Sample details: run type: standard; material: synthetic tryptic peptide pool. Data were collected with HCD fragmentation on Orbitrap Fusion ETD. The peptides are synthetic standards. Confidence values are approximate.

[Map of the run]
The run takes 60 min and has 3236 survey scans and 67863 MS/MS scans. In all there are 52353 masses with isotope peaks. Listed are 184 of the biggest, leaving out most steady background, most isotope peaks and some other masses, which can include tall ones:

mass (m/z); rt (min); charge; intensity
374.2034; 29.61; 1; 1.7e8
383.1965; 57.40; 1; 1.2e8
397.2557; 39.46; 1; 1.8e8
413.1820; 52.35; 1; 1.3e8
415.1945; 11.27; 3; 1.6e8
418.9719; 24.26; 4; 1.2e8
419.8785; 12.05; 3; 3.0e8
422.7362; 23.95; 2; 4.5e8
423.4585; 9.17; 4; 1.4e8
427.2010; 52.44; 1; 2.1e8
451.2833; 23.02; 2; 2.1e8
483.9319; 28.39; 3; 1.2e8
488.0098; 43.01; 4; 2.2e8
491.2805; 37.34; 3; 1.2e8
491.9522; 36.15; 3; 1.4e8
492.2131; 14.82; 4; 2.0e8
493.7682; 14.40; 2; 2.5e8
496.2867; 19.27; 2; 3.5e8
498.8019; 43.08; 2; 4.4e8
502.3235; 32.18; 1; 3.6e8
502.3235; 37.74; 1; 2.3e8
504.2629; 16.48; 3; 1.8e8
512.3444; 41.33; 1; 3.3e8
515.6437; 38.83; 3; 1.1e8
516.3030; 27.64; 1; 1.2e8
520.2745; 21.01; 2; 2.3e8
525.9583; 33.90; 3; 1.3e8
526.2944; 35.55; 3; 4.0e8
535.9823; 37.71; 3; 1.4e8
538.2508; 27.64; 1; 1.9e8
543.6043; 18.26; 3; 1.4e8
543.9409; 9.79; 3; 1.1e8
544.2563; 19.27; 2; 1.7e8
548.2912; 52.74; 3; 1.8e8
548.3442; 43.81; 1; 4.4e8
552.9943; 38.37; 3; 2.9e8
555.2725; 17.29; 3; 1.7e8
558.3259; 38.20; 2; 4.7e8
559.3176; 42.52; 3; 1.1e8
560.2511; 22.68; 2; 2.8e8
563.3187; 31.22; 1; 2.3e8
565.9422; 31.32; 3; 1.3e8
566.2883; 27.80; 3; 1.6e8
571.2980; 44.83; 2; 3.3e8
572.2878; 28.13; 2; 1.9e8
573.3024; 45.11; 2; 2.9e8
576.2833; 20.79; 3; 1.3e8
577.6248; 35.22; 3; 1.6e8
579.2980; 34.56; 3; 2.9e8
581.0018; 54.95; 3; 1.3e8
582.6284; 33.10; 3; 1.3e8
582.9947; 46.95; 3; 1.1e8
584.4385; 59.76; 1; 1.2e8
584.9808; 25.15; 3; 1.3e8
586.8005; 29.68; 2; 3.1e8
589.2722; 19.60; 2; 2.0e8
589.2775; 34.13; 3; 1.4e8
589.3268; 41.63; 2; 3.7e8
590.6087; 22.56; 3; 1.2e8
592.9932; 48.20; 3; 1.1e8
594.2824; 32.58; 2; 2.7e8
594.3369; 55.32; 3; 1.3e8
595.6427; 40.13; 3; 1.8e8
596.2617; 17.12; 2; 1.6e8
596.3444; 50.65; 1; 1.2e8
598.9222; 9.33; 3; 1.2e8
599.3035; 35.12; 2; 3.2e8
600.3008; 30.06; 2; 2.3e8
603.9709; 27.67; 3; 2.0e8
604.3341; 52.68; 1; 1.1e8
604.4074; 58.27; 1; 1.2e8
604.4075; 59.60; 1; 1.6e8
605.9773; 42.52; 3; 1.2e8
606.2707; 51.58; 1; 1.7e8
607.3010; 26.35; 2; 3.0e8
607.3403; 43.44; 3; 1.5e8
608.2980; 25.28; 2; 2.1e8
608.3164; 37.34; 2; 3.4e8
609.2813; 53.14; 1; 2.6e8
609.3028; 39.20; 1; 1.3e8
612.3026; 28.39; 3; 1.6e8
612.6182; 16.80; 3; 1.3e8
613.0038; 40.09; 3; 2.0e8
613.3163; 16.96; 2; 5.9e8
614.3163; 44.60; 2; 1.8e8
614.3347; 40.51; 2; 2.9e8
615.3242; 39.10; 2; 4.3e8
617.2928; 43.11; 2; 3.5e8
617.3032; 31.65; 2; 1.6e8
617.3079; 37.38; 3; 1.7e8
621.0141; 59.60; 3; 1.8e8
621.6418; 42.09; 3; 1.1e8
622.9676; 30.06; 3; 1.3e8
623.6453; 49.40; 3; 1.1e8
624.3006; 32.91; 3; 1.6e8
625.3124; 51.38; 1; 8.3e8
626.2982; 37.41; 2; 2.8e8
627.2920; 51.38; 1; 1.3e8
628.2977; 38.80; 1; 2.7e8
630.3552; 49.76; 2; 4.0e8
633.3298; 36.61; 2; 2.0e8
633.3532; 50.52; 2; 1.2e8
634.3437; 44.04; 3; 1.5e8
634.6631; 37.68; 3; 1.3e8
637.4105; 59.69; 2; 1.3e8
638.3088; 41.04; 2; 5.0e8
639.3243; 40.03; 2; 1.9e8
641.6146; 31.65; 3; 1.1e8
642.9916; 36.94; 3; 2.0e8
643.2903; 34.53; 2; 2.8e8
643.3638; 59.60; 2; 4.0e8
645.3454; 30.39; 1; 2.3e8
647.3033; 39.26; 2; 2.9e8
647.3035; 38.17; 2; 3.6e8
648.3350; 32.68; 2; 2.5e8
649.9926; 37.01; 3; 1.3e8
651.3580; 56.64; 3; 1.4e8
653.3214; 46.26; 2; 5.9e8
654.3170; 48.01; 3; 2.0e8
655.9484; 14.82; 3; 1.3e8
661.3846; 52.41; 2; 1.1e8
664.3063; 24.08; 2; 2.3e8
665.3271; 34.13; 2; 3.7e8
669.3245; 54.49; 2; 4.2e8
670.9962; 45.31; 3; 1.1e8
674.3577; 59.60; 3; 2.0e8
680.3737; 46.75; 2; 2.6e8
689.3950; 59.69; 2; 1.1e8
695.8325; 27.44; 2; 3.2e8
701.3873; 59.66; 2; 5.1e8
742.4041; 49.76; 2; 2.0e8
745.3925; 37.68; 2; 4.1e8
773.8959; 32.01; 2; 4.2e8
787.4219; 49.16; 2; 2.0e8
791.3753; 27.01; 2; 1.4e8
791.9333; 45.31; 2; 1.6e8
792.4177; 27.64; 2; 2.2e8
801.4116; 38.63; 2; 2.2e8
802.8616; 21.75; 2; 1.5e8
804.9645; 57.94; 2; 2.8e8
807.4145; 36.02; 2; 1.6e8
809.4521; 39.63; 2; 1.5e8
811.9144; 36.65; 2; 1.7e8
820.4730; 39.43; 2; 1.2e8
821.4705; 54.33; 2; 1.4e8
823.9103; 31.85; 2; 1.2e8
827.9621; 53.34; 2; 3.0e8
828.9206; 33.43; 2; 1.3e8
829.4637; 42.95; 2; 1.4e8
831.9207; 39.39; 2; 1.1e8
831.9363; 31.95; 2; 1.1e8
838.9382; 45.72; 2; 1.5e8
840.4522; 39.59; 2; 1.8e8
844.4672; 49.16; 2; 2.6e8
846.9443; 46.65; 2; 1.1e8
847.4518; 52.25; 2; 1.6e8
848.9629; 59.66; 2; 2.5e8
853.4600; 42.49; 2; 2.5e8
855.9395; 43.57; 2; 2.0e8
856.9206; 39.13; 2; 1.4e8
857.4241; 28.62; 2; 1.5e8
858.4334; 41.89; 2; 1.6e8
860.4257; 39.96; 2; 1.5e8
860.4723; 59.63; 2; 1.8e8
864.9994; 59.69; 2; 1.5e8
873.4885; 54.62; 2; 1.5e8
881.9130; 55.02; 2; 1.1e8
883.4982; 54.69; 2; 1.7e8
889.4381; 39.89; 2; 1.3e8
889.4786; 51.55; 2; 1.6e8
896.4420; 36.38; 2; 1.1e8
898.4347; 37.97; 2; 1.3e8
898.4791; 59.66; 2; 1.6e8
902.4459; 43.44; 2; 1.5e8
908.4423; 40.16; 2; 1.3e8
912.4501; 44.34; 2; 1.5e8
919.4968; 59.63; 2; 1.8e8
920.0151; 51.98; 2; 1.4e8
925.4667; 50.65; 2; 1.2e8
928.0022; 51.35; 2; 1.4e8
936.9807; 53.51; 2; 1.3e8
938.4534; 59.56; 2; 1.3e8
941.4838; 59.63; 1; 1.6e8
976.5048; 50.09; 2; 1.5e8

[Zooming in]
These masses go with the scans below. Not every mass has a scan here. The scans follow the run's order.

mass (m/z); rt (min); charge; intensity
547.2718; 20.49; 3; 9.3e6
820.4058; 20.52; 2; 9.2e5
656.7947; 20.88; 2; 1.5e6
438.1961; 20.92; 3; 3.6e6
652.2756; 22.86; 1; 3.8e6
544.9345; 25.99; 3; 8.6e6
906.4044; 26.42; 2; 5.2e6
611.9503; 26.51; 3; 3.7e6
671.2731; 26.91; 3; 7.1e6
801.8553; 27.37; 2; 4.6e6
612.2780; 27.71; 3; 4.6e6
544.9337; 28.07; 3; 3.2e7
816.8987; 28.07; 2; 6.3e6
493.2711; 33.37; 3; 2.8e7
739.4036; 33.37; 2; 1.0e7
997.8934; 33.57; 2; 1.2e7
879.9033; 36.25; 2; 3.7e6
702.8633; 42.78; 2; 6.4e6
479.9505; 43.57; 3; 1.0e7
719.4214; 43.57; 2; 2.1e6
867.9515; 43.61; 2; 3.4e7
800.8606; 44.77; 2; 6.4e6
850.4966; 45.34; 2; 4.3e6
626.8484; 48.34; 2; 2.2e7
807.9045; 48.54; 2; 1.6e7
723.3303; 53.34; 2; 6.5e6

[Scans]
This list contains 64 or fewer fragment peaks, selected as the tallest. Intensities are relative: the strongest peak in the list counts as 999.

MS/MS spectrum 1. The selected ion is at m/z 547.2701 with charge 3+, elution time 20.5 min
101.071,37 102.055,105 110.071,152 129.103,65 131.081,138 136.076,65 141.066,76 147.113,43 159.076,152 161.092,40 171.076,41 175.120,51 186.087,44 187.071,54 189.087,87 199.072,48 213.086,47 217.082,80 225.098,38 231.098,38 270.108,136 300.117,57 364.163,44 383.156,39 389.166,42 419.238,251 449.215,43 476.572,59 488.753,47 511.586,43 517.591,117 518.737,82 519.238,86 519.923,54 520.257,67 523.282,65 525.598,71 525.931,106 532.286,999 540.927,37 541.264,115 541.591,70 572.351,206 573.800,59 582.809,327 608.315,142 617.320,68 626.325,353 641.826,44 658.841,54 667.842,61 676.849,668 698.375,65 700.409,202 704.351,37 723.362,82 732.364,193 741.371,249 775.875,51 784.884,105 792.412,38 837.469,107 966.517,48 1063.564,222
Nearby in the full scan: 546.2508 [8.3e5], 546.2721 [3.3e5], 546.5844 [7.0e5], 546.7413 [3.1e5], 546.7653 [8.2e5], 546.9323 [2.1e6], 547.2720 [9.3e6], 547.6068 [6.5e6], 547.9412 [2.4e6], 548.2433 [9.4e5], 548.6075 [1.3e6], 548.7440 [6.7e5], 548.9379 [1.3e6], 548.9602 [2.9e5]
Assignments: 175.120 = y1 +R, 572.351 = y6, 700.409 = y7 +Q, 837.469 = y8 +H, 419.238 = y8++, 966.517 = y9 +E, 1063.564 = y10 +P, 532.286 = y10++, 582.809 = y11++ +T, 626.325 = y12++ +S, 676.849 = y13++ +T, 741.371 = y14++ +E, 784.884 = y15++ +S, 159.076 = b2 +AS, 389.166 = b4 +ET, 523.282 = y10-H2O++, 573.800 = y11-H2O++, 617.320 = y12-H2O++, 667.842 = y13-H2O++, 732.364 = y14-H2O++, 775.875 = y15-H2O++, 141.066 = b2-H2O, 270.108 = b3-H2O, 131.081 = a2, 541.264 = parent-H2O+++, 541.591 = parent-NH3+++, 161.092 = internal TS-CO, 171.076 = internal TS-H2O, 186.087 = internal QG, 189.087 = internal TS, 199.072 = internal SE-H2O, 213.086 = internal ET-H2O, 217.082 = internal SE, 231.098 = internal ET, 364.163 = internal PEH, 101.071 = Q immonium, 102.055 = E immonium, 110.071 = H immonium
Putative peptide: ASETSTPEHQGGGLLR
Assignment confidence: 0.90
Runners-up: nothing close

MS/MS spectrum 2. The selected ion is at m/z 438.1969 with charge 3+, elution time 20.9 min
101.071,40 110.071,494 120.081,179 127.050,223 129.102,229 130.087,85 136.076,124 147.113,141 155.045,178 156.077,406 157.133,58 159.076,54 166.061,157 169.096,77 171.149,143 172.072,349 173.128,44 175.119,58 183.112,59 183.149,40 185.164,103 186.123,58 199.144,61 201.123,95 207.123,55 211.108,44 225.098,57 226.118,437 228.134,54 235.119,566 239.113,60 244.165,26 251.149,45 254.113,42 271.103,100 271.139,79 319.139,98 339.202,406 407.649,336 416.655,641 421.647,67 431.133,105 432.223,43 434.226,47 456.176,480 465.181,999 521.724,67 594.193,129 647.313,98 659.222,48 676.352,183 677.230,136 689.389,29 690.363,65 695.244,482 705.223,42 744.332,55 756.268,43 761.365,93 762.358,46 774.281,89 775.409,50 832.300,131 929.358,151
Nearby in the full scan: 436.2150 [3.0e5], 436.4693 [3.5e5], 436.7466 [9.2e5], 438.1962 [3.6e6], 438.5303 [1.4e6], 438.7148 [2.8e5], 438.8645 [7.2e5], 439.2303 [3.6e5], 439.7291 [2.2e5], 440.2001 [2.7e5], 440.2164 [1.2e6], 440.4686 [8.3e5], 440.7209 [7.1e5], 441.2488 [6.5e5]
Assignments: 156.077 = y1 +H, 271.103 = y2 +D, 431.133 = y3 +C[Carbamidomethyl], 594.193 = y4 +Y, 695.244 = y5 +T, 832.300 = y6 +H, 416.655 = y6++, 929.358 = y7 +P, 465.181 = y7++, 172.072 = b2 +GN, 271.139 = b3 +V, 127.050 = y2-H2O++, 677.230 = y5-H2O, 407.649 = y6-H2O++, 456.176 = y7-H2O++, 155.045 = b2-NH3, 254.113 = b3-NH3, 207.123 = internal PH-CO, 235.119 = internal PH, 239.113 = internal HT, 774.281 = internal PHTYC[Carbamidomethyl]D, 110.071 = H immonium, 136.076 = Y immonium
Putative peptide: GNVIPHTYC[Carbamidomethyl]DH
Assignment confidence: 0.99
Runners-up: nothing close

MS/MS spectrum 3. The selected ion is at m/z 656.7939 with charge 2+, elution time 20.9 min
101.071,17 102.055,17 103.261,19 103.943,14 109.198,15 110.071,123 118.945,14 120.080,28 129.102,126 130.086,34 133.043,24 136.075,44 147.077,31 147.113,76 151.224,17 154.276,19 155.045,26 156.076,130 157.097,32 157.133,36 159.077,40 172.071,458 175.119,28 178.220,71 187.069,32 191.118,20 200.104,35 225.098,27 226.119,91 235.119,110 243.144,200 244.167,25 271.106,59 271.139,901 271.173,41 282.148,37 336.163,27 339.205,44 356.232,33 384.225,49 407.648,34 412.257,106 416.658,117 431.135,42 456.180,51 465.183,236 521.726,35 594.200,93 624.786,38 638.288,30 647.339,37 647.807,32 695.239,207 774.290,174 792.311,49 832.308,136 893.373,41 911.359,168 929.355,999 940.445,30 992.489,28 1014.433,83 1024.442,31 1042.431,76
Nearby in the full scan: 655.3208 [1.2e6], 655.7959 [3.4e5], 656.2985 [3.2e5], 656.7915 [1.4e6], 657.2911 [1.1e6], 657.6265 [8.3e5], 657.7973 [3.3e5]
Same neutral mass as scan 2, in a different charge state and at about the same time. Shared peaks include scan 2's y2, y3, y4, y5, y6, y6++, y7 and y7++.
Assignments: 156.076 = y1 +H, 271.106 = y2 +D, 431.135 = y3 +C[Carbamidomethyl], 594.200 = y4 +Y, 695.239 = y5 +T, 832.308 = y6 +H, 416.658 = y6++, 929.355 = y7 +P, 465.183 = y7++, 1042.431 = y8 +I, 172.071 = b2 +GN, 271.139 = b3 +V, 384.225 = b4 +I, 407.648 = y6-H2O++, 911.359 = y7-H2O, 456.180 = y7-H2O++, 155.045 = b2-NH3, 243.144 = a3, 356.232 = a4, 235.119 = internal PH, 336.163 = internal PHT, 774.290 = internal PHTYC[Carbamidomethyl]D, 110.071 = H immonium, 133.043 = C(cam) immonium, 136.075 = Y immonium
Putative peptide: GNVIPHTYC[Carbamidomethyl]DH
Assignment confidence: 0.99
Runners-up: nothing close

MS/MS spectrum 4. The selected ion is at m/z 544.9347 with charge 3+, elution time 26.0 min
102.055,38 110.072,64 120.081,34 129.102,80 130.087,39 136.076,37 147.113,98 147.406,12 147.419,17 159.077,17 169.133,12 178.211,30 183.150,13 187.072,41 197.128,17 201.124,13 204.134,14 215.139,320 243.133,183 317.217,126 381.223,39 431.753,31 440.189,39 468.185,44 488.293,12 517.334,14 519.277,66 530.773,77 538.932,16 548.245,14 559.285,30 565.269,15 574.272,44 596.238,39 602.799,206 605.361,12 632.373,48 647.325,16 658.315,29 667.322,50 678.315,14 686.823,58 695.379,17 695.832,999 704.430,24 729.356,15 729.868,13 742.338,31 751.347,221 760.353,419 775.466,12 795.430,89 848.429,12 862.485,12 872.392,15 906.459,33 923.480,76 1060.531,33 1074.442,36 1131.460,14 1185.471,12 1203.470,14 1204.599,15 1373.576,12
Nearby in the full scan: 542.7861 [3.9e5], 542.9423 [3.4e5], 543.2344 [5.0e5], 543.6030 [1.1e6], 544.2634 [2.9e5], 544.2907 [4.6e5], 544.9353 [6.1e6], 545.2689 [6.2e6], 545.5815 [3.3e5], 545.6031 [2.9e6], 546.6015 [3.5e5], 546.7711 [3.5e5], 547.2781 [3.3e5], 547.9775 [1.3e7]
Assignments: 147.113 = y1 +K, 317.217 = y3 +GL, 519.277 = y5 +SD, 795.430 = y7 +YL, 923.480 = y8 +Q, 1060.531 = y9 +H, 530.773 = y9++, 559.285 = y10++ +G, 1204.599 = y11 +S, 602.799 = y11++, 667.322 = y12++ +E, 695.832 = y13++ +G, 243.133 = b2 +EL, 129.102 = y1-H2O, 130.087 = y1-NH3, 906.459 = y8-NH3, 658.315 = y12-H2O++, 686.823 = y13-H2O++, 102.055 = a1, 215.139 = a2, 538.932 = parent-H2O+++, 159.077 = internal GE-CO, 187.072 = internal GE, 201.124 = internal LS, 110.072 = H immonium, 136.076 = Y immonium
Putative peptide: ELGESGHQYLSDGLK
Assignment confidence: 0.95
Runners-up: nothing close

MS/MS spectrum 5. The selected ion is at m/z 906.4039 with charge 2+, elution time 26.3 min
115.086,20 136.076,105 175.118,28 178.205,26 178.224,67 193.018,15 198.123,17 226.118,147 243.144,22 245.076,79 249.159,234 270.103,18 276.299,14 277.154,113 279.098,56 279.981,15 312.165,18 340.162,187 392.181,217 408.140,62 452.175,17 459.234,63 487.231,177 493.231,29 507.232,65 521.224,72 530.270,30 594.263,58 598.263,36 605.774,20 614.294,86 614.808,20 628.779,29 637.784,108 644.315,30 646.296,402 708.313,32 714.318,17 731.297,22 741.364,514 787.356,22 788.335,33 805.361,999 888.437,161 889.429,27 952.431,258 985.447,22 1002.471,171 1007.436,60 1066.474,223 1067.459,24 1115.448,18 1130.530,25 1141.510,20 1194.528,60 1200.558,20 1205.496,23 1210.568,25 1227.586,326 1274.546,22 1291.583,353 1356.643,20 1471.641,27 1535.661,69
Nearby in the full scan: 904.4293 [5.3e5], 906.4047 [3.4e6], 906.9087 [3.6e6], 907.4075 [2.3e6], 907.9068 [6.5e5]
Assignments: 175.118 = y1 +R, 507.232 = y4 +GM[Oxidation]Q, 594.263 = y5 +S, 708.313 = y6 +N, 805.361 = y7 +P, 952.431 = y8 +F, 1066.474 = y9 +N, 1194.528 = y10 +Q, 1291.583 = y11 +P, 646.296 = y11++, 1535.661 = y13 +DE, 277.154 = b2 +IY, 392.181 = b3 +D, 521.224 = b4 +E, 1007.436 = b8, 530.270 = y5-CH4SO, 644.315 = y6-CH4SO, 741.364 = y7-CH4SO, 787.356 = y7-H2O, 788.335 = y7-NH3, 888.437 = y8-CH4SO, 1002.471 = y9-CH4SO, 1130.530 = y10-CH4SO, 1227.586 = y11-CH4SO, 1274.546 = y11-NH3, 614.294 = y11-CH4SO++, 637.784 = y11-NH3++, 1356.643 = y12-CH4SO, 1471.641 = y13-CH4SO, 249.159 = a2, 493.231 = a4, 198.123 = internal PQ-CO, 226.118 = internal PQ, 245.076 = internal DE, 279.098 = internal YD, 340.162 = internal PQN, 408.140 = internal YDE, 487.231 = internal PQNF, 136.076 = Y immonium, 889.429 = y8-CH4SO isotope
Putative peptide: IYDEPQNFPNSGM[Oxidation]QR
Assignment confidence: 0.99
Runners-up: nothing close

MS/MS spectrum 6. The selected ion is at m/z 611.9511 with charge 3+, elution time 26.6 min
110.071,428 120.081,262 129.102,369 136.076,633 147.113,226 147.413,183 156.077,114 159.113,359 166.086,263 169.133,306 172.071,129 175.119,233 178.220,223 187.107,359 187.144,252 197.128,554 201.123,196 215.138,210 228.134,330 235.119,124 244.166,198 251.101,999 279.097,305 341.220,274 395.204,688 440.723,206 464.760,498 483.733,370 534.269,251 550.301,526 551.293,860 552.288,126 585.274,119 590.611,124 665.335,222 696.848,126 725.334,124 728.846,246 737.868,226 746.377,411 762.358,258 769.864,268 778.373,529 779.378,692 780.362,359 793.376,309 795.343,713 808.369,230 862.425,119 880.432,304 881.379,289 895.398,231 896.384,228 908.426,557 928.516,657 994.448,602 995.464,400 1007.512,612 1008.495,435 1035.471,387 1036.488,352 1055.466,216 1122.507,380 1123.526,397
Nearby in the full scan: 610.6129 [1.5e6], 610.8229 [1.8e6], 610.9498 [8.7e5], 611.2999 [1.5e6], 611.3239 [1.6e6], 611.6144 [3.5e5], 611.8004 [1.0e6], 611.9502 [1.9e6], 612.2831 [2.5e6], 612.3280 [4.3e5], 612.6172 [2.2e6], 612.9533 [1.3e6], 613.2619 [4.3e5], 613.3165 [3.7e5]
Assignments: 175.119 = y1 +R, 395.204 = y3 +GY, 551.293 = y5 +GV, 665.335 = y6 +N, 779.378 = y7 +N, 728.846 = y12++, 778.373 = y13++ +V, 279.097 = b2 +DY, 534.269 = b4 +VR, 795.343 = b6 +TC[Carbamidomethyl], 908.426 = b7 +I, 1055.466 = b8 +M[Oxidation], 762.358 = y7-NH3, 862.425 = y8-CH4SO, 696.848 = y12-CH4SO++, 746.377 = y13-CH4SO++, 769.864 = y13-NH3++, 251.101 = a2, 880.432 = a7, 590.611 = parent-CH4SO+++, 136.076 = Y immonium, 552.288 = y5 isotope
Putative peptide: DYVRTC[Carbamidomethyl]IM[Oxidation]NNGVGYR
Assignment confidence: 0.99
Runners-up: nothing close

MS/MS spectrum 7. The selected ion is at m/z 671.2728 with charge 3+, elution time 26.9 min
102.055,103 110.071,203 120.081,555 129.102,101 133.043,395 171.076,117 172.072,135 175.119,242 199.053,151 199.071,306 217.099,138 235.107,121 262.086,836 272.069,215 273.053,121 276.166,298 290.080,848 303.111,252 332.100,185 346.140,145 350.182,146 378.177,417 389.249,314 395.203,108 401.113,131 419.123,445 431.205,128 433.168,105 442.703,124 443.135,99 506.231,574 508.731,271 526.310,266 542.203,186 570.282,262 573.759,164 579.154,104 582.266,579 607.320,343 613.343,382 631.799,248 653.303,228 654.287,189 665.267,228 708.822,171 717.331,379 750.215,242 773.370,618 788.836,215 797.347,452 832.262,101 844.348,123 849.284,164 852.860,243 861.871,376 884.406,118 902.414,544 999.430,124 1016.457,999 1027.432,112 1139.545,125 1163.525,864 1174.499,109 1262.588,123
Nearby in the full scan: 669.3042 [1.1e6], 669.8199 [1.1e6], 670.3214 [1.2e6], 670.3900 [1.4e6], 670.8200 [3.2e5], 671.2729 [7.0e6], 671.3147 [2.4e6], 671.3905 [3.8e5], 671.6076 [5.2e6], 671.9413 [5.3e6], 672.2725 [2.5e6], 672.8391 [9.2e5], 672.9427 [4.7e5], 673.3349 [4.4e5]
Assignments: 175.119 = y1 +R, 276.166 = y2 +T, 389.249 = y3 +L, 526.310 = y4 +H, 613.343 = y5 +S, 773.370 = y6 +C[Carbamidomethyl], 902.414 = y7 +E, 1016.457 = y8 +N, 508.731 = y8++, 1163.525 = y9 +F, 582.266 = y9++, 1262.588 = y10 +V, 631.799 = y10++, 717.331 = y12++ +GN, 797.347 = y13++ +C[Carbamidomethyl], 861.871 = y14++ +E, 290.080 = b2 +C[Carbamidomethyl]E, 419.123 = b3 +E, 579.154 = b4 +C[Carbamidomethyl], 750.215 = b6 +GN, 849.284 = b7 +V, 884.406 = y7-H2O, 442.703 = y7-H2O++, 999.430 = y8-NH3, 708.822 = y12-NH3++, 788.836 = y13-NH3++, 852.860 = y14-H2O++, 272.069 = b2-H2O, 401.113 = b3-H2O, 832.262 = b7-NH3, 133.043 = a1, 262.086 = a2, 665.267 = parent-H2O+++, 172.072 = internal GN, 332.100 = internal C[Carbamidomethyl]GN, 102.055 = E immonium, 110.071 = H immonium, 120.081 = F immonium
Putative peptide: C[Carbamidomethyl]EEC[Carbamidomethyl]GNVFNEC[Carbamidomethyl]SHLTR
Assignment confidence: 0.99
Runners-up: nothing close

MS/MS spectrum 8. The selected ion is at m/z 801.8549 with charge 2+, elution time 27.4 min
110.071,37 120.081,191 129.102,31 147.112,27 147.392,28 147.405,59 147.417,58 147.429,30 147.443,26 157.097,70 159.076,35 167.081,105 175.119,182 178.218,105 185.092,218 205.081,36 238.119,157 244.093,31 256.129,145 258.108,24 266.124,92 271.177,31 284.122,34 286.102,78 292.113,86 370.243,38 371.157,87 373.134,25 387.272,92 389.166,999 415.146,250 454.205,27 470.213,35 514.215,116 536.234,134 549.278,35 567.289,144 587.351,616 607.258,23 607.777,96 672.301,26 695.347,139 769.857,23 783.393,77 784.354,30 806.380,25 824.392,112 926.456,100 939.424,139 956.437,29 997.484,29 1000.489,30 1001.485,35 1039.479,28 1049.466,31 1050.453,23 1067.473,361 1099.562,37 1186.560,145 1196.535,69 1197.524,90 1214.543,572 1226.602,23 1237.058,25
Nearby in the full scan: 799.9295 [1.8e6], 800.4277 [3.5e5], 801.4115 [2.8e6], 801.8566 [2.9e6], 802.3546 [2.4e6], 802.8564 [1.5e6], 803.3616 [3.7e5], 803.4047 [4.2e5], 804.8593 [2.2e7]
Assignments: 205.081 = y2 +AD, 292.113 = y3 +S, 389.166 = y4 +P, 536.234 = y5 +F, 266.124 = b2 +HQ, 454.205 = b4 +ST, 567.289 = b5 +L, 695.347 = b6 +Q, 824.392 = b7 +E, 939.424 = b8 +D, 470.213 = b8++, 1067.473 = b9 +Q, 1214.543 = b10 +F, 607.777 = b10++, 371.157 = y4-H2O, 549.278 = b5-H2O, 806.380 = b7-H2O, 1049.466 = b9-H2O, 1050.453 = b9-NH3, 1196.535 = b10-H2O, 1197.524 = b10-NH3, 1039.479 = a9, 1186.560 = a10, 157.097 = internal PS-CO, 159.076 = internal SA, 167.081 = internal PS-H2O, 185.092 = internal PS, 238.119 = internal PSA-H2O, 244.093 = internal DQ, 256.129 = internal PSA, 258.108 = internal QE, 373.134 = internal QED, 110.071 = H immonium, 120.081 = F immonium
Putative peptide: HQSTLQEDQFPSAD
Assignment confidence: 0.99
Runners-up: nothing close

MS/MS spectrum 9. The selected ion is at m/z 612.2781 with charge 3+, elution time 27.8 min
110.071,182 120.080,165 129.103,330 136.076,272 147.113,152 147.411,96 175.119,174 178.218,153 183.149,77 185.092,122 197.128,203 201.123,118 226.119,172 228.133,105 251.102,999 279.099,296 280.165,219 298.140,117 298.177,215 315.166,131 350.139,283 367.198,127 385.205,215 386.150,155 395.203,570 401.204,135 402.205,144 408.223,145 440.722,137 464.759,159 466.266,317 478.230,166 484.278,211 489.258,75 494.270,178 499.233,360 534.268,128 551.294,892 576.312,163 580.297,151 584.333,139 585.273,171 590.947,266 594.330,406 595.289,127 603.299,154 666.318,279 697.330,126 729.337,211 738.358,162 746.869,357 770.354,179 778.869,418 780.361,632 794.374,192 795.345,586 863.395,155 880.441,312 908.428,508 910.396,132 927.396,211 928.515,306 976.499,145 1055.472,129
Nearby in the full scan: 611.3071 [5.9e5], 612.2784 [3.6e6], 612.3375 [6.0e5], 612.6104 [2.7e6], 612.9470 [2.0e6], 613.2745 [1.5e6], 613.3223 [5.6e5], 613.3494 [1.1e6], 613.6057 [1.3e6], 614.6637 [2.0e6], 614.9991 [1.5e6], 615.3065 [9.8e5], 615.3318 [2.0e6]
Compared with scan 6, this peptide measures about 0.98 Da heavier. The peaks in common include scan 6's b2, b4, b6, b7, b8, y1, y3 and y5. Shifted by that mass, divided by the ion's charge: that scan's y6 to 666.318, y7 to 780.361, y12++ to 729.337, y13++ to 778.869.
Assignments: 175.119 = y1 +R, 395.203 = y3 +GY, 494.270 = y4 +V, 551.294 = y5 +G, 666.318 = y6 +N[Deamidated], 780.361 = y7 +N, 927.396 = y8 +M[Oxidation], 729.337 = y12++, 778.869 = y13++ +V, 279.099 = b2 +DY, 534.268 = b4 +VR, 795.345 = b6 +TC[Carbamidomethyl], 908.428 = b7 +I, 1055.472 = b8 +M[Oxidation], 863.395 = y8-CH4SO, 697.330 = y12-CH4SO++, 746.869 = y13-CH4SO++, 770.354 = y13-NH3++, 251.102 = a2, 880.441 = a7, 590.947 = parent-CH4SO+++, 136.076 = Y immonium
Putative peptide: DYVRTC[Carbamidomethyl]IM[Oxidation]NN[Deamidated]GVGYR
Assignment confidence: 0.98
Runners-up: nothing close

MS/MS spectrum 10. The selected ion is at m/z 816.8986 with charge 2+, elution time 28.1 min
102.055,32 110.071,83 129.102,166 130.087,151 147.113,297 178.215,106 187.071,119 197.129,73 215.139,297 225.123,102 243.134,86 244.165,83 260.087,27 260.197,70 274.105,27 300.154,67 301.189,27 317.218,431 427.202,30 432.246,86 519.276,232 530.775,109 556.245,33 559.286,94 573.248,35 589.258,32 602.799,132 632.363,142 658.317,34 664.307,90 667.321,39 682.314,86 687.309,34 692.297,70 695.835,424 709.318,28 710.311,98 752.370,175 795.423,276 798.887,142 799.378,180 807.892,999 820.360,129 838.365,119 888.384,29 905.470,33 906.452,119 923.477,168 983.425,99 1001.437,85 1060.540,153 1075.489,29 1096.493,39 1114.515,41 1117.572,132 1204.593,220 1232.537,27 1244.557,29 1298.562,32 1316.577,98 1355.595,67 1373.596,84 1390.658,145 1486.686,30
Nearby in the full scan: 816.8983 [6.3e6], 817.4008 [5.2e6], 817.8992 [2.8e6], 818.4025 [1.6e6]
Same neutral mass as scan 4, in a different charge state, but 2 min later. Recurring here: that scan's y8, y9, y9++, y10++, y11, y11++, y12++ and y13++.
Assignments: 147.113 = y1 +K, 260.197 = y2 +L, 317.218 = y3 +G, 432.246 = y4 +D, 519.276 = y5 +S, 632.363 = y6 +L, 795.423 = y7 +Y, 923.477 = y8 +Q, 1060.540 = y9 +H, 530.775 = y9++, 1117.572 = y10 +G, 559.286 = y10++, 1204.593 = y11 +S, 602.799 = y11++, 667.321 = y12++ +E, 1390.658 = y13 +G, 695.835 = y13++, 752.370 = y14++ +L, 243.134 = b2 +EL, 300.154 = b3 +G, 573.248 = b6 +ESG, 710.311 = b7 +H, 838.365 = b8 +Q, 1001.437 = b9 +Y, 1114.515 = b10 +L, 1316.577 = b12 +SD, 1373.596 = b13 +G, 687.309 = b13++, 1486.686 = b14 +L, 129.102 = y1-H2O, 130.087 = y1-NH3, 905.470 = y8-H2O, 906.452 = y8-NH3, 658.317 = y12-H2O++, 225.123 = b2-H2O, 692.297 = b7-H2O, 820.360 = b8-H2O, 983.425 = b9-H2O, 1096.493 = b10-H2O, 1298.562 = b12-H2O, 1355.595 = b13-H2O, 102.055 = a1, 215.139 = a2, 682.314 = a7, 807.892 = parent-H2O++, 187.071 = internal GE, 260.087 = internal SDG, 274.105 = internal GES, 110.071 = H immonium
Putative peptide: ELGESGHQYLSDGLK
Assignment confidence: 0.99
Runners-up: nothing close

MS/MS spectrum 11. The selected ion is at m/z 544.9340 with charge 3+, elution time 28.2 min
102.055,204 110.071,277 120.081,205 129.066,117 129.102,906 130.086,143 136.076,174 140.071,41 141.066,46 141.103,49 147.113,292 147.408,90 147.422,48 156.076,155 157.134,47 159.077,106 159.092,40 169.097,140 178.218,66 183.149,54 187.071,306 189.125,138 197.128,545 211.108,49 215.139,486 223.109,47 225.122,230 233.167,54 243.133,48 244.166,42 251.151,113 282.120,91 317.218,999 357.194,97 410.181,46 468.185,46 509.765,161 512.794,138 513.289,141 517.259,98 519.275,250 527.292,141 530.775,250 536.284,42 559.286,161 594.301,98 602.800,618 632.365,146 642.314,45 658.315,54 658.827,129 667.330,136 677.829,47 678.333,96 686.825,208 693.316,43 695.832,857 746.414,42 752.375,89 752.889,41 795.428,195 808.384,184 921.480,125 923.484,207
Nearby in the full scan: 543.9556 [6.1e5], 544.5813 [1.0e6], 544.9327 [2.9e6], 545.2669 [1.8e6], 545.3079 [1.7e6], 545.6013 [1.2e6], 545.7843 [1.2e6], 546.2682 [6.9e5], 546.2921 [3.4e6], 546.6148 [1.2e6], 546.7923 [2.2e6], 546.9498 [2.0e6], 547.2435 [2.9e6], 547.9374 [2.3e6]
The same precursor as scan 4, but 2 min later. Recurring here: scan 4's y3, y5, y7, y8, y9++, y10++, y11++ and y13++.
Assignments: 147.113 = y1 +K, 317.218 = y3 +GL, 519.275 = y5 +SD, 632.365 = y6 +L, 795.428 = y7 +Y, 923.484 = y8 +Q, 530.775 = y9++ +H, 559.286 = y10++ +G, 602.800 = y11++ +S, 695.832 = y13++ +GE, 752.375 = y14++ +L, 243.133 = b2 +EL, 129.102 = y1-H2O, 130.086 = y1-NH3, 658.315 = y12-H2O++, 686.825 = y13-H2O++, 225.122 = b2-H2O, 102.055 = a1, 215.139 = a2, 159.077 = internal GE-CO, 187.071 = internal GE, 282.120 = internal SGH, 410.181 = internal SGHQ, 110.071 = H immonium, 136.076 = Y immonium, 752.889 = y14++ isotope
Putative peptide: ELGESGHQYLSDGLK
Assignment confidence: 0.99
Runners-up: nothing close

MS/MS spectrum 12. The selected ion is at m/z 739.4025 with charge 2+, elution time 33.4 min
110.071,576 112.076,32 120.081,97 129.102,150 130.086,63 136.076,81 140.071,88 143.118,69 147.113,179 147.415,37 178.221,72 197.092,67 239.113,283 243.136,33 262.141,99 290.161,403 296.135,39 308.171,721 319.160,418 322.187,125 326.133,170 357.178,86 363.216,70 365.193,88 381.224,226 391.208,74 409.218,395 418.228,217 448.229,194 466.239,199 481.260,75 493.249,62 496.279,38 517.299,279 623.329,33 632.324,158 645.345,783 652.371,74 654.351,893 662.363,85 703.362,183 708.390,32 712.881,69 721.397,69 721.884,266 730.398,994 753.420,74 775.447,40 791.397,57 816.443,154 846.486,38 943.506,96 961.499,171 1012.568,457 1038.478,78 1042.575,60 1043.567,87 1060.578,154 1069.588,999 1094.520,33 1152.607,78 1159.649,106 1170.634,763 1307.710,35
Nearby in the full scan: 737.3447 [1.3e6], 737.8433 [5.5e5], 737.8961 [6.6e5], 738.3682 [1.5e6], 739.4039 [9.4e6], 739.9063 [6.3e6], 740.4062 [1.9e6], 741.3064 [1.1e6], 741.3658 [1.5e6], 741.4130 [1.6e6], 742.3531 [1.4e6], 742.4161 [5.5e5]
Assignments: 147.113 = y1 +K, 262.141 = y2 +D, 319.160 = y3 +G, 418.228 = y4 +V, 517.299 = y5 +V, 632.324 = y6 +D, 703.362 = y7 +A, 816.443 = y8 +L, 1012.568 = y10 +PV, 1069.588 = y11 +G, 1170.634 = y12 +T, 1307.710 = y13 +H, 654.351 = y13++, 308.171 = b3 +GIH, 409.218 = b4 +T, 466.239 = b5 +G, 662.363 = b7 +PV, 775.447 = b8 +L, 846.486 = b9 +A, 961.499 = b10 +D, 481.260 = b10++, 1060.578 = b11 +V, 1159.649 = b12 +V, 129.102 = y1-H2O, 130.086 = y1-NH3, 645.345 = y13-H2O++, 290.161 = b3-H2O, 391.208 = b4-H2O, 448.229 = b5-H2O, 943.506 = b10-H2O, 1042.575 = b11-H2O, 143.118 = a2, 381.224 = a4, 730.398 = parent-H2O++, 239.113 = internal HT, 296.135 = internal HTG, 496.279 = internal PVLAD, 110.071 = H immonium
Putative peptide: GIHTGPVLADVVGDK
Assignment confidence: 0.99
Runners-up: nothing close

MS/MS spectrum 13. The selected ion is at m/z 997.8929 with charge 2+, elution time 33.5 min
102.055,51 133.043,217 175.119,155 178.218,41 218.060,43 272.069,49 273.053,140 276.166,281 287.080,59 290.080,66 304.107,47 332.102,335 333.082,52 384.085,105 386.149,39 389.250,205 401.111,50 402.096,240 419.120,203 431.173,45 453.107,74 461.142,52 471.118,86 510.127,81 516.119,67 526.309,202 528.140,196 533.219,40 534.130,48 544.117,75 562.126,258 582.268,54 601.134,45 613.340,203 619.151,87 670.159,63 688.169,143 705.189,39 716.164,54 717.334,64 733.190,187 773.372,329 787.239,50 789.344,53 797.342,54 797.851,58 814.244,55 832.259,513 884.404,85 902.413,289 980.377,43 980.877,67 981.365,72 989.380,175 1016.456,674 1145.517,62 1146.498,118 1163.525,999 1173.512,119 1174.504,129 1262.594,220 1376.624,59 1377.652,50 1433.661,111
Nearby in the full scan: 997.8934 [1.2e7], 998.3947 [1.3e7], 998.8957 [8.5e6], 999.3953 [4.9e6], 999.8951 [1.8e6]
Against scan 7, the neutral mass is about 17.03 Da lighter. Recurring here: that scan's y6, y7, y8, y9, y9++, y10, y12++ and y13++. Moved by the same mass: that scan's b2 to 273.053, b3 to 402.096, b4 to 562.126, b6 to 733.190, b7 to 832.259.
Assignments: 175.119 = y1 +R, 276.166 = y2 +T, 389.250 = y3 +L, 526.309 = y4 +H, 613.340 = y5 +S, 773.372 = y6 +C[Carbamidomethyl], 902.413 = y7 +E, 1016.456 = y8 +N, 1163.525 = y9 +F, 582.268 = y9++, 1262.594 = y10 +V, 1376.624 = y11 +N, 1433.661 = y12 +G, 717.334 = y12++, 797.342 = y13++ +C[Carbamidomethyl], 273.053 = b2 +C[Pyro-carbamidomethyl]E, 402.096 = b3 +E, 562.126 = b4 +C[Carbamidomethyl], 619.151 = b5 +G, 733.190 = b6 +N, 832.259 = b7 +V, 884.404 = y7-H2O, 1145.517 = y9-H2O, 1146.498 = y9-NH3, 384.085 = b3-H2O, 544.117 = b4-H2O, 601.134 = b5-H2O, 716.164 = b6-NH3, 814.244 = b7-H2O, 534.130 = a4, 705.189 = a6, 989.380 = parent-NH3++, 218.060 = internal C[Carbamidomethyl]G, 272.069 = internal EC[Carbamidomethyl]-H2O, 290.080 = internal EC[Carbamidomethyl], 332.102 = internal C[Carbamidomethyl]GN, 401.111 = internal EEC[Carbamidomethyl]-H2O, 419.120 = internal EEC[Carbamidomethyl], 431.173 = internal C[Carbamidomethyl]GNV, 461.142 = internal EC[Carbamidomethyl]GN, 102.055 = E immonium, 133.043 = C(cam) immonium, 797.851 = y13++ isotope
Putative peptide: C[Pyro-carbamidomethyl]EEC[Carbamidomethyl]GNVFNEC[Carbamidomethyl]SHLTR
Assignment confidence: 0.75
Runners-up: nothing close

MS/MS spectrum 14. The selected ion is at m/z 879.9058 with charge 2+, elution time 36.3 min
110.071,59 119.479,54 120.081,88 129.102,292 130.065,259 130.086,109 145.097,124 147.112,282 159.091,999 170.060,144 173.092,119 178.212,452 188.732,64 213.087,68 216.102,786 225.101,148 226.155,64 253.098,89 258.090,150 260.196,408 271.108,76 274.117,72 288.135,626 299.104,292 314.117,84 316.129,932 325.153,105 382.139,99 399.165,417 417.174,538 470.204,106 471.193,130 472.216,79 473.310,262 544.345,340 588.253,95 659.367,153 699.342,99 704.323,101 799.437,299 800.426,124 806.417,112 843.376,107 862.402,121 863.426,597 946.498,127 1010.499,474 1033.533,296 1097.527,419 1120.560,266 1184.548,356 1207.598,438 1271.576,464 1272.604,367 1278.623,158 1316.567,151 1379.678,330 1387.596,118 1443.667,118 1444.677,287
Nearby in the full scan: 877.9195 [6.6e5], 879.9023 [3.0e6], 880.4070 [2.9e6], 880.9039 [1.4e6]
Assignments: 147.112 = y1 +K, 260.196 = y2 +L, 473.310 = y4 +NV, 544.345 = y5 +A, 659.367 = y6 +D, 806.417 = y7 +M[Oxidation], 863.426 = y8 +G, 1010.499 = y9 +F, 1097.527 = y10 +S, 1184.548 = y11 +S, 1271.576 = y12 +S, 1443.667 = y14 +TA, 316.129 = b2 +WE, 417.174 = b3 +T, 129.102 = y1-H2O, 130.086 = y1-NH3, 799.437 = y8-CH4SO, 946.498 = y9-CH4SO, 1033.533 = y10-CH4SO, 1120.560 = y11-CH4SO, 1207.598 = y12-CH4SO, 1278.623 = y13-CH4SO, 1379.678 = y14-CH4SO, 399.165 = b3-H2O, 470.204 = b4-H2O, 288.135 = a2, 145.097 = internal TA-CO, 173.092 = internal TA, 120.081 = F immonium, 159.091 = W immonium
Putative peptide: WETASSSFGM[Oxidation]DANVLK
Assignment confidence: 0.99
Runners-up: nothing close

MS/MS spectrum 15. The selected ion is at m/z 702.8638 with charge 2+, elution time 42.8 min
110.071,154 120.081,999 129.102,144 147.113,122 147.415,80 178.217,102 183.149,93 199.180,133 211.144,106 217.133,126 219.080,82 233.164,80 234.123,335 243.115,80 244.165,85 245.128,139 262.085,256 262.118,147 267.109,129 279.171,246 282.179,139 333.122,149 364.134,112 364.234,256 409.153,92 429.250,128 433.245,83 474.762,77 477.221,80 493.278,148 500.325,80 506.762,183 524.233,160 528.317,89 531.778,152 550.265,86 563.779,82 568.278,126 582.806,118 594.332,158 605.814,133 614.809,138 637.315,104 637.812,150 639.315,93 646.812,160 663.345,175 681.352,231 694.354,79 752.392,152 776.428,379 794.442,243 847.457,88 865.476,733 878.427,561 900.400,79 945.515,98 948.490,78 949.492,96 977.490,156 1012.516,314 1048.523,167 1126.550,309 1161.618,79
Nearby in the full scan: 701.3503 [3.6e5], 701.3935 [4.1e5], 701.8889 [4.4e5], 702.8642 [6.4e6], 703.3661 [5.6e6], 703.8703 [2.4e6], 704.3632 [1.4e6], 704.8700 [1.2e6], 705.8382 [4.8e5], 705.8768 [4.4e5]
Assignments: 279.171 = y2 +FL, 364.234 = b3 +IIH, 493.278 = b4 +E, 594.332 = b5 +T, 681.352 = b6 +S, 794.442 = b7 +L, 865.476 = b8 +A, 433.245 = b8++, 1012.516 = b9 +M[Oxidation], 506.762 = b9++, 1126.550 = b10 +N, 563.779 = b10++, 637.315 = b11++ +F, 977.490 = y9-CH4SO, 637.812 = y11-NH3++, 663.345 = b6-H2O, 776.428 = b7-H2O, 847.457 = b8-H2O, 199.180 = a2, 694.354 = parent-NH3++, 219.080 = internal AM[Oxidation], 234.123 = internal NF-CO, 262.085 = internal M[Oxidation]N, 262.118 = internal NF, 267.109 = internal HE, 333.122 = internal AM[Oxidation]N, 409.153 = internal M[Oxidation]NF, 110.071 = H immonium, 120.081 = F immonium
Putative peptide: IIHETSLAM[Oxidation]NFL
Assignment confidence: 0.99
Runners-up: nothing close

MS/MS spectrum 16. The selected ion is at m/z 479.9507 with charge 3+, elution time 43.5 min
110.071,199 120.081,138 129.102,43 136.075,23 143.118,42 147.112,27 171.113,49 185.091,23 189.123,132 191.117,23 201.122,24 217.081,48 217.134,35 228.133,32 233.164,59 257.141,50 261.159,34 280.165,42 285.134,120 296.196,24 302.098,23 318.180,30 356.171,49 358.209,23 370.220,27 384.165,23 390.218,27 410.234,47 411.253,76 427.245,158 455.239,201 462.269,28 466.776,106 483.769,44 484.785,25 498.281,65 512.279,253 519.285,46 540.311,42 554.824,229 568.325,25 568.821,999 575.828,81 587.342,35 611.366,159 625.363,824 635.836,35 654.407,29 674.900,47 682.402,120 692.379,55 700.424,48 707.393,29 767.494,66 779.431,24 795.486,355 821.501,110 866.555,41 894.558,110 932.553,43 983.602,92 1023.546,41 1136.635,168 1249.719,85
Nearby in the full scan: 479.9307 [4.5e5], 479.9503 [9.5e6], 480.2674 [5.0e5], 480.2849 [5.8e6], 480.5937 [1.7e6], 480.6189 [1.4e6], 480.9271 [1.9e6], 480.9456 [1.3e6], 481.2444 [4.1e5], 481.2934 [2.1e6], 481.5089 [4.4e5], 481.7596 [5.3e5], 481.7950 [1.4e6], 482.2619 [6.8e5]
Assignments: 189.123 = y2 +VA, 983.602 = y9, 171.113 = b2 +VA, 318.180 = b3 +F, 455.239 = b4 +H, 779.431 = b7 +PAR, 390.218 = b7++, 1023.546 = b9 +PF, 512.279 = b9++, 1136.635 = b10 +L, 568.821 = b10++, 1249.719 = b11 +L, 625.363 = b11++, 674.900 = b12++ +V, 143.118 = a2, 427.245 = a4, 233.164 = internal FL-CO, 257.141 = internal FH-CO, 261.159 = internal FL, 285.134 = internal FH, 356.171 = internal AFH, 358.209 = internal PFL, 682.402 = internal PARPFL, 110.071 = H immonium, 120.081 = F immonium
Putative peptide: VAFHPARPFLLVA
Assignment confidence: 0.99
Runners-up: nothing close

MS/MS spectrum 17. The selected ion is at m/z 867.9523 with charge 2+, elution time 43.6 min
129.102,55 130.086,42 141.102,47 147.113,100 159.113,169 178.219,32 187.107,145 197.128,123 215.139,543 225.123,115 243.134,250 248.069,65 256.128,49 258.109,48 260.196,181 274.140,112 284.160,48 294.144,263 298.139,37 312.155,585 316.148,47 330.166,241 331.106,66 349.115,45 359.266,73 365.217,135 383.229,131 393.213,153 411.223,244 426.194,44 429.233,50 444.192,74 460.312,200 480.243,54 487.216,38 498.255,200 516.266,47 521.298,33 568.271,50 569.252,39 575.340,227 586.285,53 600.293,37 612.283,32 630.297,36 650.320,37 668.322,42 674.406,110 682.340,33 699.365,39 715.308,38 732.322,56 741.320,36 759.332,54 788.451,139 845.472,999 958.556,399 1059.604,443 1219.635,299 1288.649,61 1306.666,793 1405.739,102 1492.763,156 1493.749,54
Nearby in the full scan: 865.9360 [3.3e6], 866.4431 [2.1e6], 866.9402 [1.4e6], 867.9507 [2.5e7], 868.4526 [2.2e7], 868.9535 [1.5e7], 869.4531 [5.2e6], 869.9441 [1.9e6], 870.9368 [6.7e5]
Assignments: 147.113 = y1 +K, 260.196 = y2 +L, 359.266 = y3 +V, 460.312 = y4 +T, 575.340 = y5 +D, 674.406 = y6 +V, 788.451 = y7 +N, 845.472 = y8 +G, 958.556 = y9 +I, 1059.604 = y10 +T, 1219.635 = y11 +C[Carbamidomethyl], 1306.666 = y12 +S, 1405.739 = y13 +V, 1492.763 = y14 +S, 243.134 = b2 +EI, 330.166 = b3 +S, 429.233 = b4 +V, 516.266 = b5 +S, 129.102 = y1-H2O, 130.086 = y1-NH3, 521.298 = y10-H2O++, 1288.649 = y12-H2O, 225.123 = b2-H2O, 312.155 = b3-H2O, 411.223 = b4-H2O, 498.255 = b5-H2O, 759.332 = b7-H2O, 215.139 = a2, 159.113 = internal SV-CO, 187.107 = internal SV, 248.069 = internal SC[Carbamidomethyl], 256.128 = internal SVS-H2O, 274.140 = internal SVS, 298.139 = internal VDT-H2O, 316.148 = internal VDT, 331.106 = internal SC[Carbamidomethyl]T-H2O, 349.115 = internal SC[Carbamidomethyl]T, 1493.749 = y14 isotope
Putative peptide: EISVSC[Carbamidomethyl]TIGNVDTVLK
Assignment confidence: 0.99
Runners-up: nothing close

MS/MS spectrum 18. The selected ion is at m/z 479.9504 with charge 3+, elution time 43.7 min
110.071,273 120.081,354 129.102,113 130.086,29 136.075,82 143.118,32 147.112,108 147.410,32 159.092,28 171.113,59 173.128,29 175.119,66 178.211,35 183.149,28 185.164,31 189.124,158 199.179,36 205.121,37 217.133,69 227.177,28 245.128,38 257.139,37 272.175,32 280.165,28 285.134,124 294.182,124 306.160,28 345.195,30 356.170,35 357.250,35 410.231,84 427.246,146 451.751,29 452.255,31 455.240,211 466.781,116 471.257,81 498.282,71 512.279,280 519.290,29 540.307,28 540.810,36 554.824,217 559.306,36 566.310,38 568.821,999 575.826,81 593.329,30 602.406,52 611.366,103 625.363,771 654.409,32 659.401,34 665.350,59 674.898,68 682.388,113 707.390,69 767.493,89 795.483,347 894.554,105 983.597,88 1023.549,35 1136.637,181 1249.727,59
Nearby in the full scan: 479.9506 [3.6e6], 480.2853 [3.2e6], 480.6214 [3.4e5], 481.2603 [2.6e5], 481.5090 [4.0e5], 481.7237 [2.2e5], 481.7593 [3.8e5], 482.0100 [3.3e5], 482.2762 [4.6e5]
The same precursor as scan 16 and at about the same time. Shared peaks include that scan's b9++, b10, b10++, b11, b11++, b12++, y2 and y9.
Assignments: 189.124 = y2 +VA, 983.597 = y9, 171.113 = b2 +VA, 455.240 = b4 +FH, 1023.549 = b9, 512.279 = b9++, 1136.637 = b10 +L, 568.821 = b10++, 1249.727 = b11 +L, 625.363 = b11++, 674.898 = b12++ +V, 143.118 = a2, 427.246 = a4, 199.179 = internal LL-CO, 217.133 = internal PF-CO, 227.177 = internal LL, 245.128 = internal PF, 257.139 = internal FH-CO, 285.134 = internal FH, 306.160 = internal HPA, 356.170 = internal AFH, 110.071 = H immonium, 120.081 = F immonium
Putative peptide: VAFHPARPFLLVA
Assignment confidence: 0.99
Runners-up: nothing close

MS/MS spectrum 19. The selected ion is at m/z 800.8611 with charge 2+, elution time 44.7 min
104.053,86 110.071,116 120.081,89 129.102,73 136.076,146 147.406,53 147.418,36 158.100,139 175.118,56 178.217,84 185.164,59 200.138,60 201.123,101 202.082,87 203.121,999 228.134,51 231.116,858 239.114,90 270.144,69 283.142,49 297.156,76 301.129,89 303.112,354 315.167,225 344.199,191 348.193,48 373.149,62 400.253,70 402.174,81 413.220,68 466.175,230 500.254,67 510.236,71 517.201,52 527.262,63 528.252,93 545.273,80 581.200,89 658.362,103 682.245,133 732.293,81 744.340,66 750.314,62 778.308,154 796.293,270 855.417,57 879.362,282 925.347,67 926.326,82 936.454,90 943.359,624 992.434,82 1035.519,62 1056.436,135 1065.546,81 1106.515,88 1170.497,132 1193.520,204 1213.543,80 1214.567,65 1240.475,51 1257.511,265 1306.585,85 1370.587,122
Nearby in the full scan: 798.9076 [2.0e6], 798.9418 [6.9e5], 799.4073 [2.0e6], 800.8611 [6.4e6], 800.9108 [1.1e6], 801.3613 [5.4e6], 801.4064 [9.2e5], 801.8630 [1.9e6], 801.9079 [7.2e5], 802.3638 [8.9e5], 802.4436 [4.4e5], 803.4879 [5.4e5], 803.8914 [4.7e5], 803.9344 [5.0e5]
Assignments: 303.112 = y2 +HM[Oxidation], 466.175 = y3 +Y, 581.200 = y4 +D, 682.245 = y5 +T, 796.293 = y6 +N, 943.359 = y7 +F, 1056.436 = y8 +I, 1170.497 = y9 +N, 1257.511 = y10 +S, 1370.587 = y11 +I, 231.116 = b2 +MV, 344.199 = b3 +I, 545.273 = b5 +SN, 658.362 = b6 +I, 239.114 = y2-CH4SO, 402.174 = y3-CH4SO, 517.201 = y4-CH4SO, 732.293 = y6-CH4SO, 879.362 = y7-CH4SO, 925.347 = y7-H2O, 926.326 = y7-NH3, 992.434 = y8-CH4SO, 1193.520 = y10-CH4SO, 1240.475 = y10-NH3, 1306.585 = y11-CH4SO, 413.220 = b4-H2O, 527.262 = b5-H2O, 528.252 = b5-NH3, 203.121 = a2, 200.138 = internal NI-CO, 201.123 = internal IS, 202.082 = internal SN, 228.134 = internal NI, 297.156 = internal ISN-H2O, 301.129 = internal YH, 315.167 = internal ISN, 104.053 = M immonium, 110.071 = H immonium, 120.081 = F immonium, 136.076 = Y immonium
Putative peptide: MVISNIFNTDYHM[Oxidation]
Assignment confidence: 0.99
Runners-up: nothing close

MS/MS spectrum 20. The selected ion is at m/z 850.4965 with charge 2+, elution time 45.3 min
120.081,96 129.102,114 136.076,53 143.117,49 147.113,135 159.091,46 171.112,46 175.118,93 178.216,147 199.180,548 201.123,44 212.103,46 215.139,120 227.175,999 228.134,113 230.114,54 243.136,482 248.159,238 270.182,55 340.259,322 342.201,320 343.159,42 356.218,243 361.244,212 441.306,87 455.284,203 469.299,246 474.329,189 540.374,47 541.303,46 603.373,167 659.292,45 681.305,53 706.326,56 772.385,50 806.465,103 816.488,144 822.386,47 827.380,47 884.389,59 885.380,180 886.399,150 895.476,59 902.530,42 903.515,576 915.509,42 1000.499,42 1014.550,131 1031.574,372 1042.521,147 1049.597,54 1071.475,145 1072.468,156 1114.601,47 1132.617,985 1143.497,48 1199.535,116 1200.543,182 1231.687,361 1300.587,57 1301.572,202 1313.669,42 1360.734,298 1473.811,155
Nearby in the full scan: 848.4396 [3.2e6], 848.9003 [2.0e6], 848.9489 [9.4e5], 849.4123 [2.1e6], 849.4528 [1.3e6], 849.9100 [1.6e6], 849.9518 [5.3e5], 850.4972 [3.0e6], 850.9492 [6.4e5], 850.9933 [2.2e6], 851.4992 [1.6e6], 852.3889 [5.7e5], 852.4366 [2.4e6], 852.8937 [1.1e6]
Assignments: 147.113 = y1 +K, 248.159 = y2 +T, 361.244 = y3 +I, 474.329 = y4 +I, 603.373 = y5 +E, 816.488 = y7 +NV, 903.515 = y8 +S, 1031.574 = y9 +Q, 1132.617 = y10 +T, 1231.687 = y11 +V, 1360.734 = y12 +E, 1473.811 = y13 +L, 227.175 = b2 +LL, 340.259 = b3 +L, 469.299 = b4 +E, 129.102 = y1-H2O, 1014.550 = y9-NH3, 1114.601 = y10-H2O, 199.180 = a2, 441.306 = a4, 201.123 = internal VT, 212.103 = internal TQ-H2O, 215.139 = internal IT, 230.114 = internal TQ, 243.136 = internal LE, 342.201 = internal LEV, 343.159 = internal NVE, 356.218 = internal LLE, 455.284 = internal LLEV
Putative peptide: LLLEVTQSNVEIITK
Assignment confidence: 0.99
Runners-up: nothing close

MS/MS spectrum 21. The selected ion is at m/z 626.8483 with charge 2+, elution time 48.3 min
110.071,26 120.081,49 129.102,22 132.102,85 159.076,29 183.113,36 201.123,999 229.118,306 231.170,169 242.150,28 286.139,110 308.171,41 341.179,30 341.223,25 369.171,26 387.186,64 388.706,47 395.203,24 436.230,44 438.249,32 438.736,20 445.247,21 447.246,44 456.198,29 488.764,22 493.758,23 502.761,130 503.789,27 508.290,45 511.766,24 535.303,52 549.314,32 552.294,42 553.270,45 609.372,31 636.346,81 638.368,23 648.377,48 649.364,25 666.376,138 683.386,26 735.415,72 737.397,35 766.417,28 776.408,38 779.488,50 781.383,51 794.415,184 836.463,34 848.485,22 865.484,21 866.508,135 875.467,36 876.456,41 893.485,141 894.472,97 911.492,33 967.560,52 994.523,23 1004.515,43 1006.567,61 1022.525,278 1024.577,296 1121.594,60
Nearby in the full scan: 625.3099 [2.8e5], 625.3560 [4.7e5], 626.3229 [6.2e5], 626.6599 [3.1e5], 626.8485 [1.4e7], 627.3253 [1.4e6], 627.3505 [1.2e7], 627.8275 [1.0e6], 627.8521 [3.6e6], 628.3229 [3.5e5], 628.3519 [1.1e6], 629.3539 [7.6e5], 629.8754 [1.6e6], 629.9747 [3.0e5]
Assignments: 132.102 = y1 +L, 231.170 = y2 +V, 609.372 = y5 +HLQ, 866.508 = y8 +SLG, 967.560 = y9 +T, 1024.577 = y10 +G, 229.118 = b2 +DL, 286.139 = b3 +G, 387.186 = b4 +T, 781.383 = b8, 894.472 = b9 +L, 1022.525 = b10 +Q, 511.766 = b10++, 1121.594 = b11 +V, 341.223 = y3-H2O, 649.364 = y6-NH3, 1006.567 = y10-H2O, 503.789 = y10-H2O++, 876.456 = b9-H2O, 438.736 = b9-H2O++, 1004.515 = b10-H2O, 502.761 = b10-H2O++, 552.294 = b11-H2O++, 201.123 = a2, 994.523 = a10, 159.076 = internal GT, 242.150 = internal LQ, 308.171 = internal LGH, 395.203 = internal SLGH, 436.230 = internal GHLQ, 110.071 = H immonium
Putative peptide: DLGTSLGHLQVL
Assignment confidence: 0.99
Runners-up: nothing close

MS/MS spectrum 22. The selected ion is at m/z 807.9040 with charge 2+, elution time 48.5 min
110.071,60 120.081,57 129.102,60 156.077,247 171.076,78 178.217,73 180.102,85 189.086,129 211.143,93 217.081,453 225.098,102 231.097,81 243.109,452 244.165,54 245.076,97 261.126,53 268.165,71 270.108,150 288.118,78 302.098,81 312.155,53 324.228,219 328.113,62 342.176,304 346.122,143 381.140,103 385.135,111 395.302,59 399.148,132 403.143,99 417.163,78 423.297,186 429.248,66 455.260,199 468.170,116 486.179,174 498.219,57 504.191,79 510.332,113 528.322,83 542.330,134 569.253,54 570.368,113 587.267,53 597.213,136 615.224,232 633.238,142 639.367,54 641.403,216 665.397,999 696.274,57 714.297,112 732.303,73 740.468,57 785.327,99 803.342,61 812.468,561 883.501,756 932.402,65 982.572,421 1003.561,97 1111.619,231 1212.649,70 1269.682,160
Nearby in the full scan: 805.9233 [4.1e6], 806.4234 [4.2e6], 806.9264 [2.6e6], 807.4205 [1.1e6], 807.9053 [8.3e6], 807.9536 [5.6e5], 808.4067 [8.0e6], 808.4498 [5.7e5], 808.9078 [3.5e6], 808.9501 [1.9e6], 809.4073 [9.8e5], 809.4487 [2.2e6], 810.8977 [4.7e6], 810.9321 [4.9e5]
Assignments: 156.077 = y1 +H, 243.109 = y2 +S, 342.176 = y3 +V, 455.260 = y4 +L, 665.397 = y6 +PL, 812.468 = y7 +F, 883.501 = y8 +A, 982.572 = y9 +V, 1111.619 = y10 +E, 1212.649 = y11 +T, 1269.682 = y12 +G, 217.081 = b2 +TD, 346.122 = b3 +E, 403.143 = b4 +G, 504.191 = b5 +T, 633.238 = b6 +E, 732.303 = b7 +V, 803.342 = b8 +A, 225.098 = y2-H2O, 328.113 = b3-H2O, 385.135 = b4-H2O, 486.179 = b5-H2O, 615.224 = b6-H2O, 714.297 = b7-H2O, 785.327 = b8-H2O, 932.402 = b9-H2O, 189.086 = a2, 211.143 = internal PL, 231.097 = internal TE, 245.076 = internal DE, 270.108 = internal EGT-H2O, 288.118 = internal EGT, 302.098 = internal DEG, 324.228 = internal PLL, 417.163 = internal EGTE, 423.297 = internal PLLV, 429.248 = internal AFPL, 510.332 = internal PLLVS, 110.071 = H immonium, 120.081 = F immonium
Putative peptide: TDEGTEVAFPLLVSH
Assignment confidence: 0.99
Runners-up: nothing close

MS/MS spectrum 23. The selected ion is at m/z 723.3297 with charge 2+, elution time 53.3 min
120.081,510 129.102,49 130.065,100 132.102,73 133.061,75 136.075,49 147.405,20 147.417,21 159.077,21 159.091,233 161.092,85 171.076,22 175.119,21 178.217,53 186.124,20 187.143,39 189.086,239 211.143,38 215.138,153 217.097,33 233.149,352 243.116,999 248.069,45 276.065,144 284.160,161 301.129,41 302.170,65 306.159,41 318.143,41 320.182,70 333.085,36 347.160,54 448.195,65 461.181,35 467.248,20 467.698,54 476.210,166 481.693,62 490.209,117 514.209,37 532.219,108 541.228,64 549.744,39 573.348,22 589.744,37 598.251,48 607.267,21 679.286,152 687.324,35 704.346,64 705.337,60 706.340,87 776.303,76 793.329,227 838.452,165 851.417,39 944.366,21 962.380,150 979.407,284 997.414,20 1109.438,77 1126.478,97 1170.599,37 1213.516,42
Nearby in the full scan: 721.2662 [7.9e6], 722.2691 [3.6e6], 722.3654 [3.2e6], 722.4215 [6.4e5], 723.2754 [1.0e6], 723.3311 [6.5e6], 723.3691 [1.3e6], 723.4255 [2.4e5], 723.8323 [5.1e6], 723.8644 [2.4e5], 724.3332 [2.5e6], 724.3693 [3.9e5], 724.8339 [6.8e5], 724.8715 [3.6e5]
Assignments: 132.102 = y1 +L, 233.149 = y2 +T, 320.182 = y3 +S, 467.248 = y4 +F, 1170.599 = y10, 276.065 = b2 +DC[Carbamidomethyl], 333.085 = b3 +G, 461.181 = b4 +K, 532.219 = b5 +A, 679.286 = b6 +F, 793.329 = b7 +N, 979.407 = b8 +W, 490.209 = b8++, 1126.478 = b9 +F, 1213.516 = b10 +S, 215.138 = y2-H2O, 302.170 = y3-H2O, 514.209 = b5-H2O, 776.303 = b7-NH3, 962.380 = b8-NH3, 481.693 = b8-NH3++, 598.251 = b10-H2O++, 248.069 = a2, 161.092 = internal ST-CO, 171.076 = internal ST-H2O, 186.124 = internal GK, 189.086 = internal ST, 301.129 = internal NW, 448.195 = internal FNW, 120.081 = F immonium, 159.091 = W immonium
Putative peptide: DC[Carbamidomethyl]GKAFNWFSTL
Assignment confidence: 0.99
Runners-up: nothing close

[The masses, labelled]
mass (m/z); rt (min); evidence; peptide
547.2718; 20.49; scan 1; ASETSTPEHQGGGLLR
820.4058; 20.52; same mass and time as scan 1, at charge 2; ASETSTPEHQGGGLLR
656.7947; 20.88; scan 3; GNVIPHTYC[Carbamidomethyl]DH
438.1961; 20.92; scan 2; GNVIPHTYC[Carbamidomethyl]DH
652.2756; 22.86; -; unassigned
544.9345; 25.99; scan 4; ELGESGHQYLSDGLK
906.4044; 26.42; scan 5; IYDEPQNFPNSGM[Oxidation]QR
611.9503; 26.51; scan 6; DYVRTC[Carbamidomethyl]IM[Oxidation]NNGVGYR
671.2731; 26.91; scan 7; C[Carbamidomethyl]EEC[Carbamidomethyl]GNVFNEC[Carbamidomethyl]SHLTR
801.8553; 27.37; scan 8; HQSTLQEDQFPSAD
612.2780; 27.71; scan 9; DYVRTC[Carbamidomethyl]IM[Oxidation]NN[Deamidated]GVGYR
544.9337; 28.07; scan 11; ELGESGHQYLSDGLK
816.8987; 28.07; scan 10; ELGESGHQYLSDGLK
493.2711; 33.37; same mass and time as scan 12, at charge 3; GIHTGPVLADVVGDK
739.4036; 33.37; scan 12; GIHTGPVLADVVGDK
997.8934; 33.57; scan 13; C[Pyro-carbamidomethyl]EEC[Carbamidomethyl]GNVFNEC[Carbamidomethyl]SHLTR (uncertain)
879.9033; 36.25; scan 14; WETASSSFGM[Oxidation]DANVLK
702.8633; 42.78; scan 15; IIHETSLAM[Oxidation]NFL
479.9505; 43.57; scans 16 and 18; VAFHPARPFLLVA
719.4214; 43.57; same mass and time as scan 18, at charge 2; VAFHPARPFLLVA
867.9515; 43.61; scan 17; EISVSC[Carbamidomethyl]TIGNVDTVLK
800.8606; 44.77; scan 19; MVISNIFNTDYHM[Oxidation]
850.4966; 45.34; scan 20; LLLEVTQSNVEIITK
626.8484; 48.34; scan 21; DLGTSLGHLQVL
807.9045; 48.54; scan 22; TDEGTEVAFPLLVSH
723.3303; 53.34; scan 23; DC[Carbamidomethyl]GKAFNWFSTL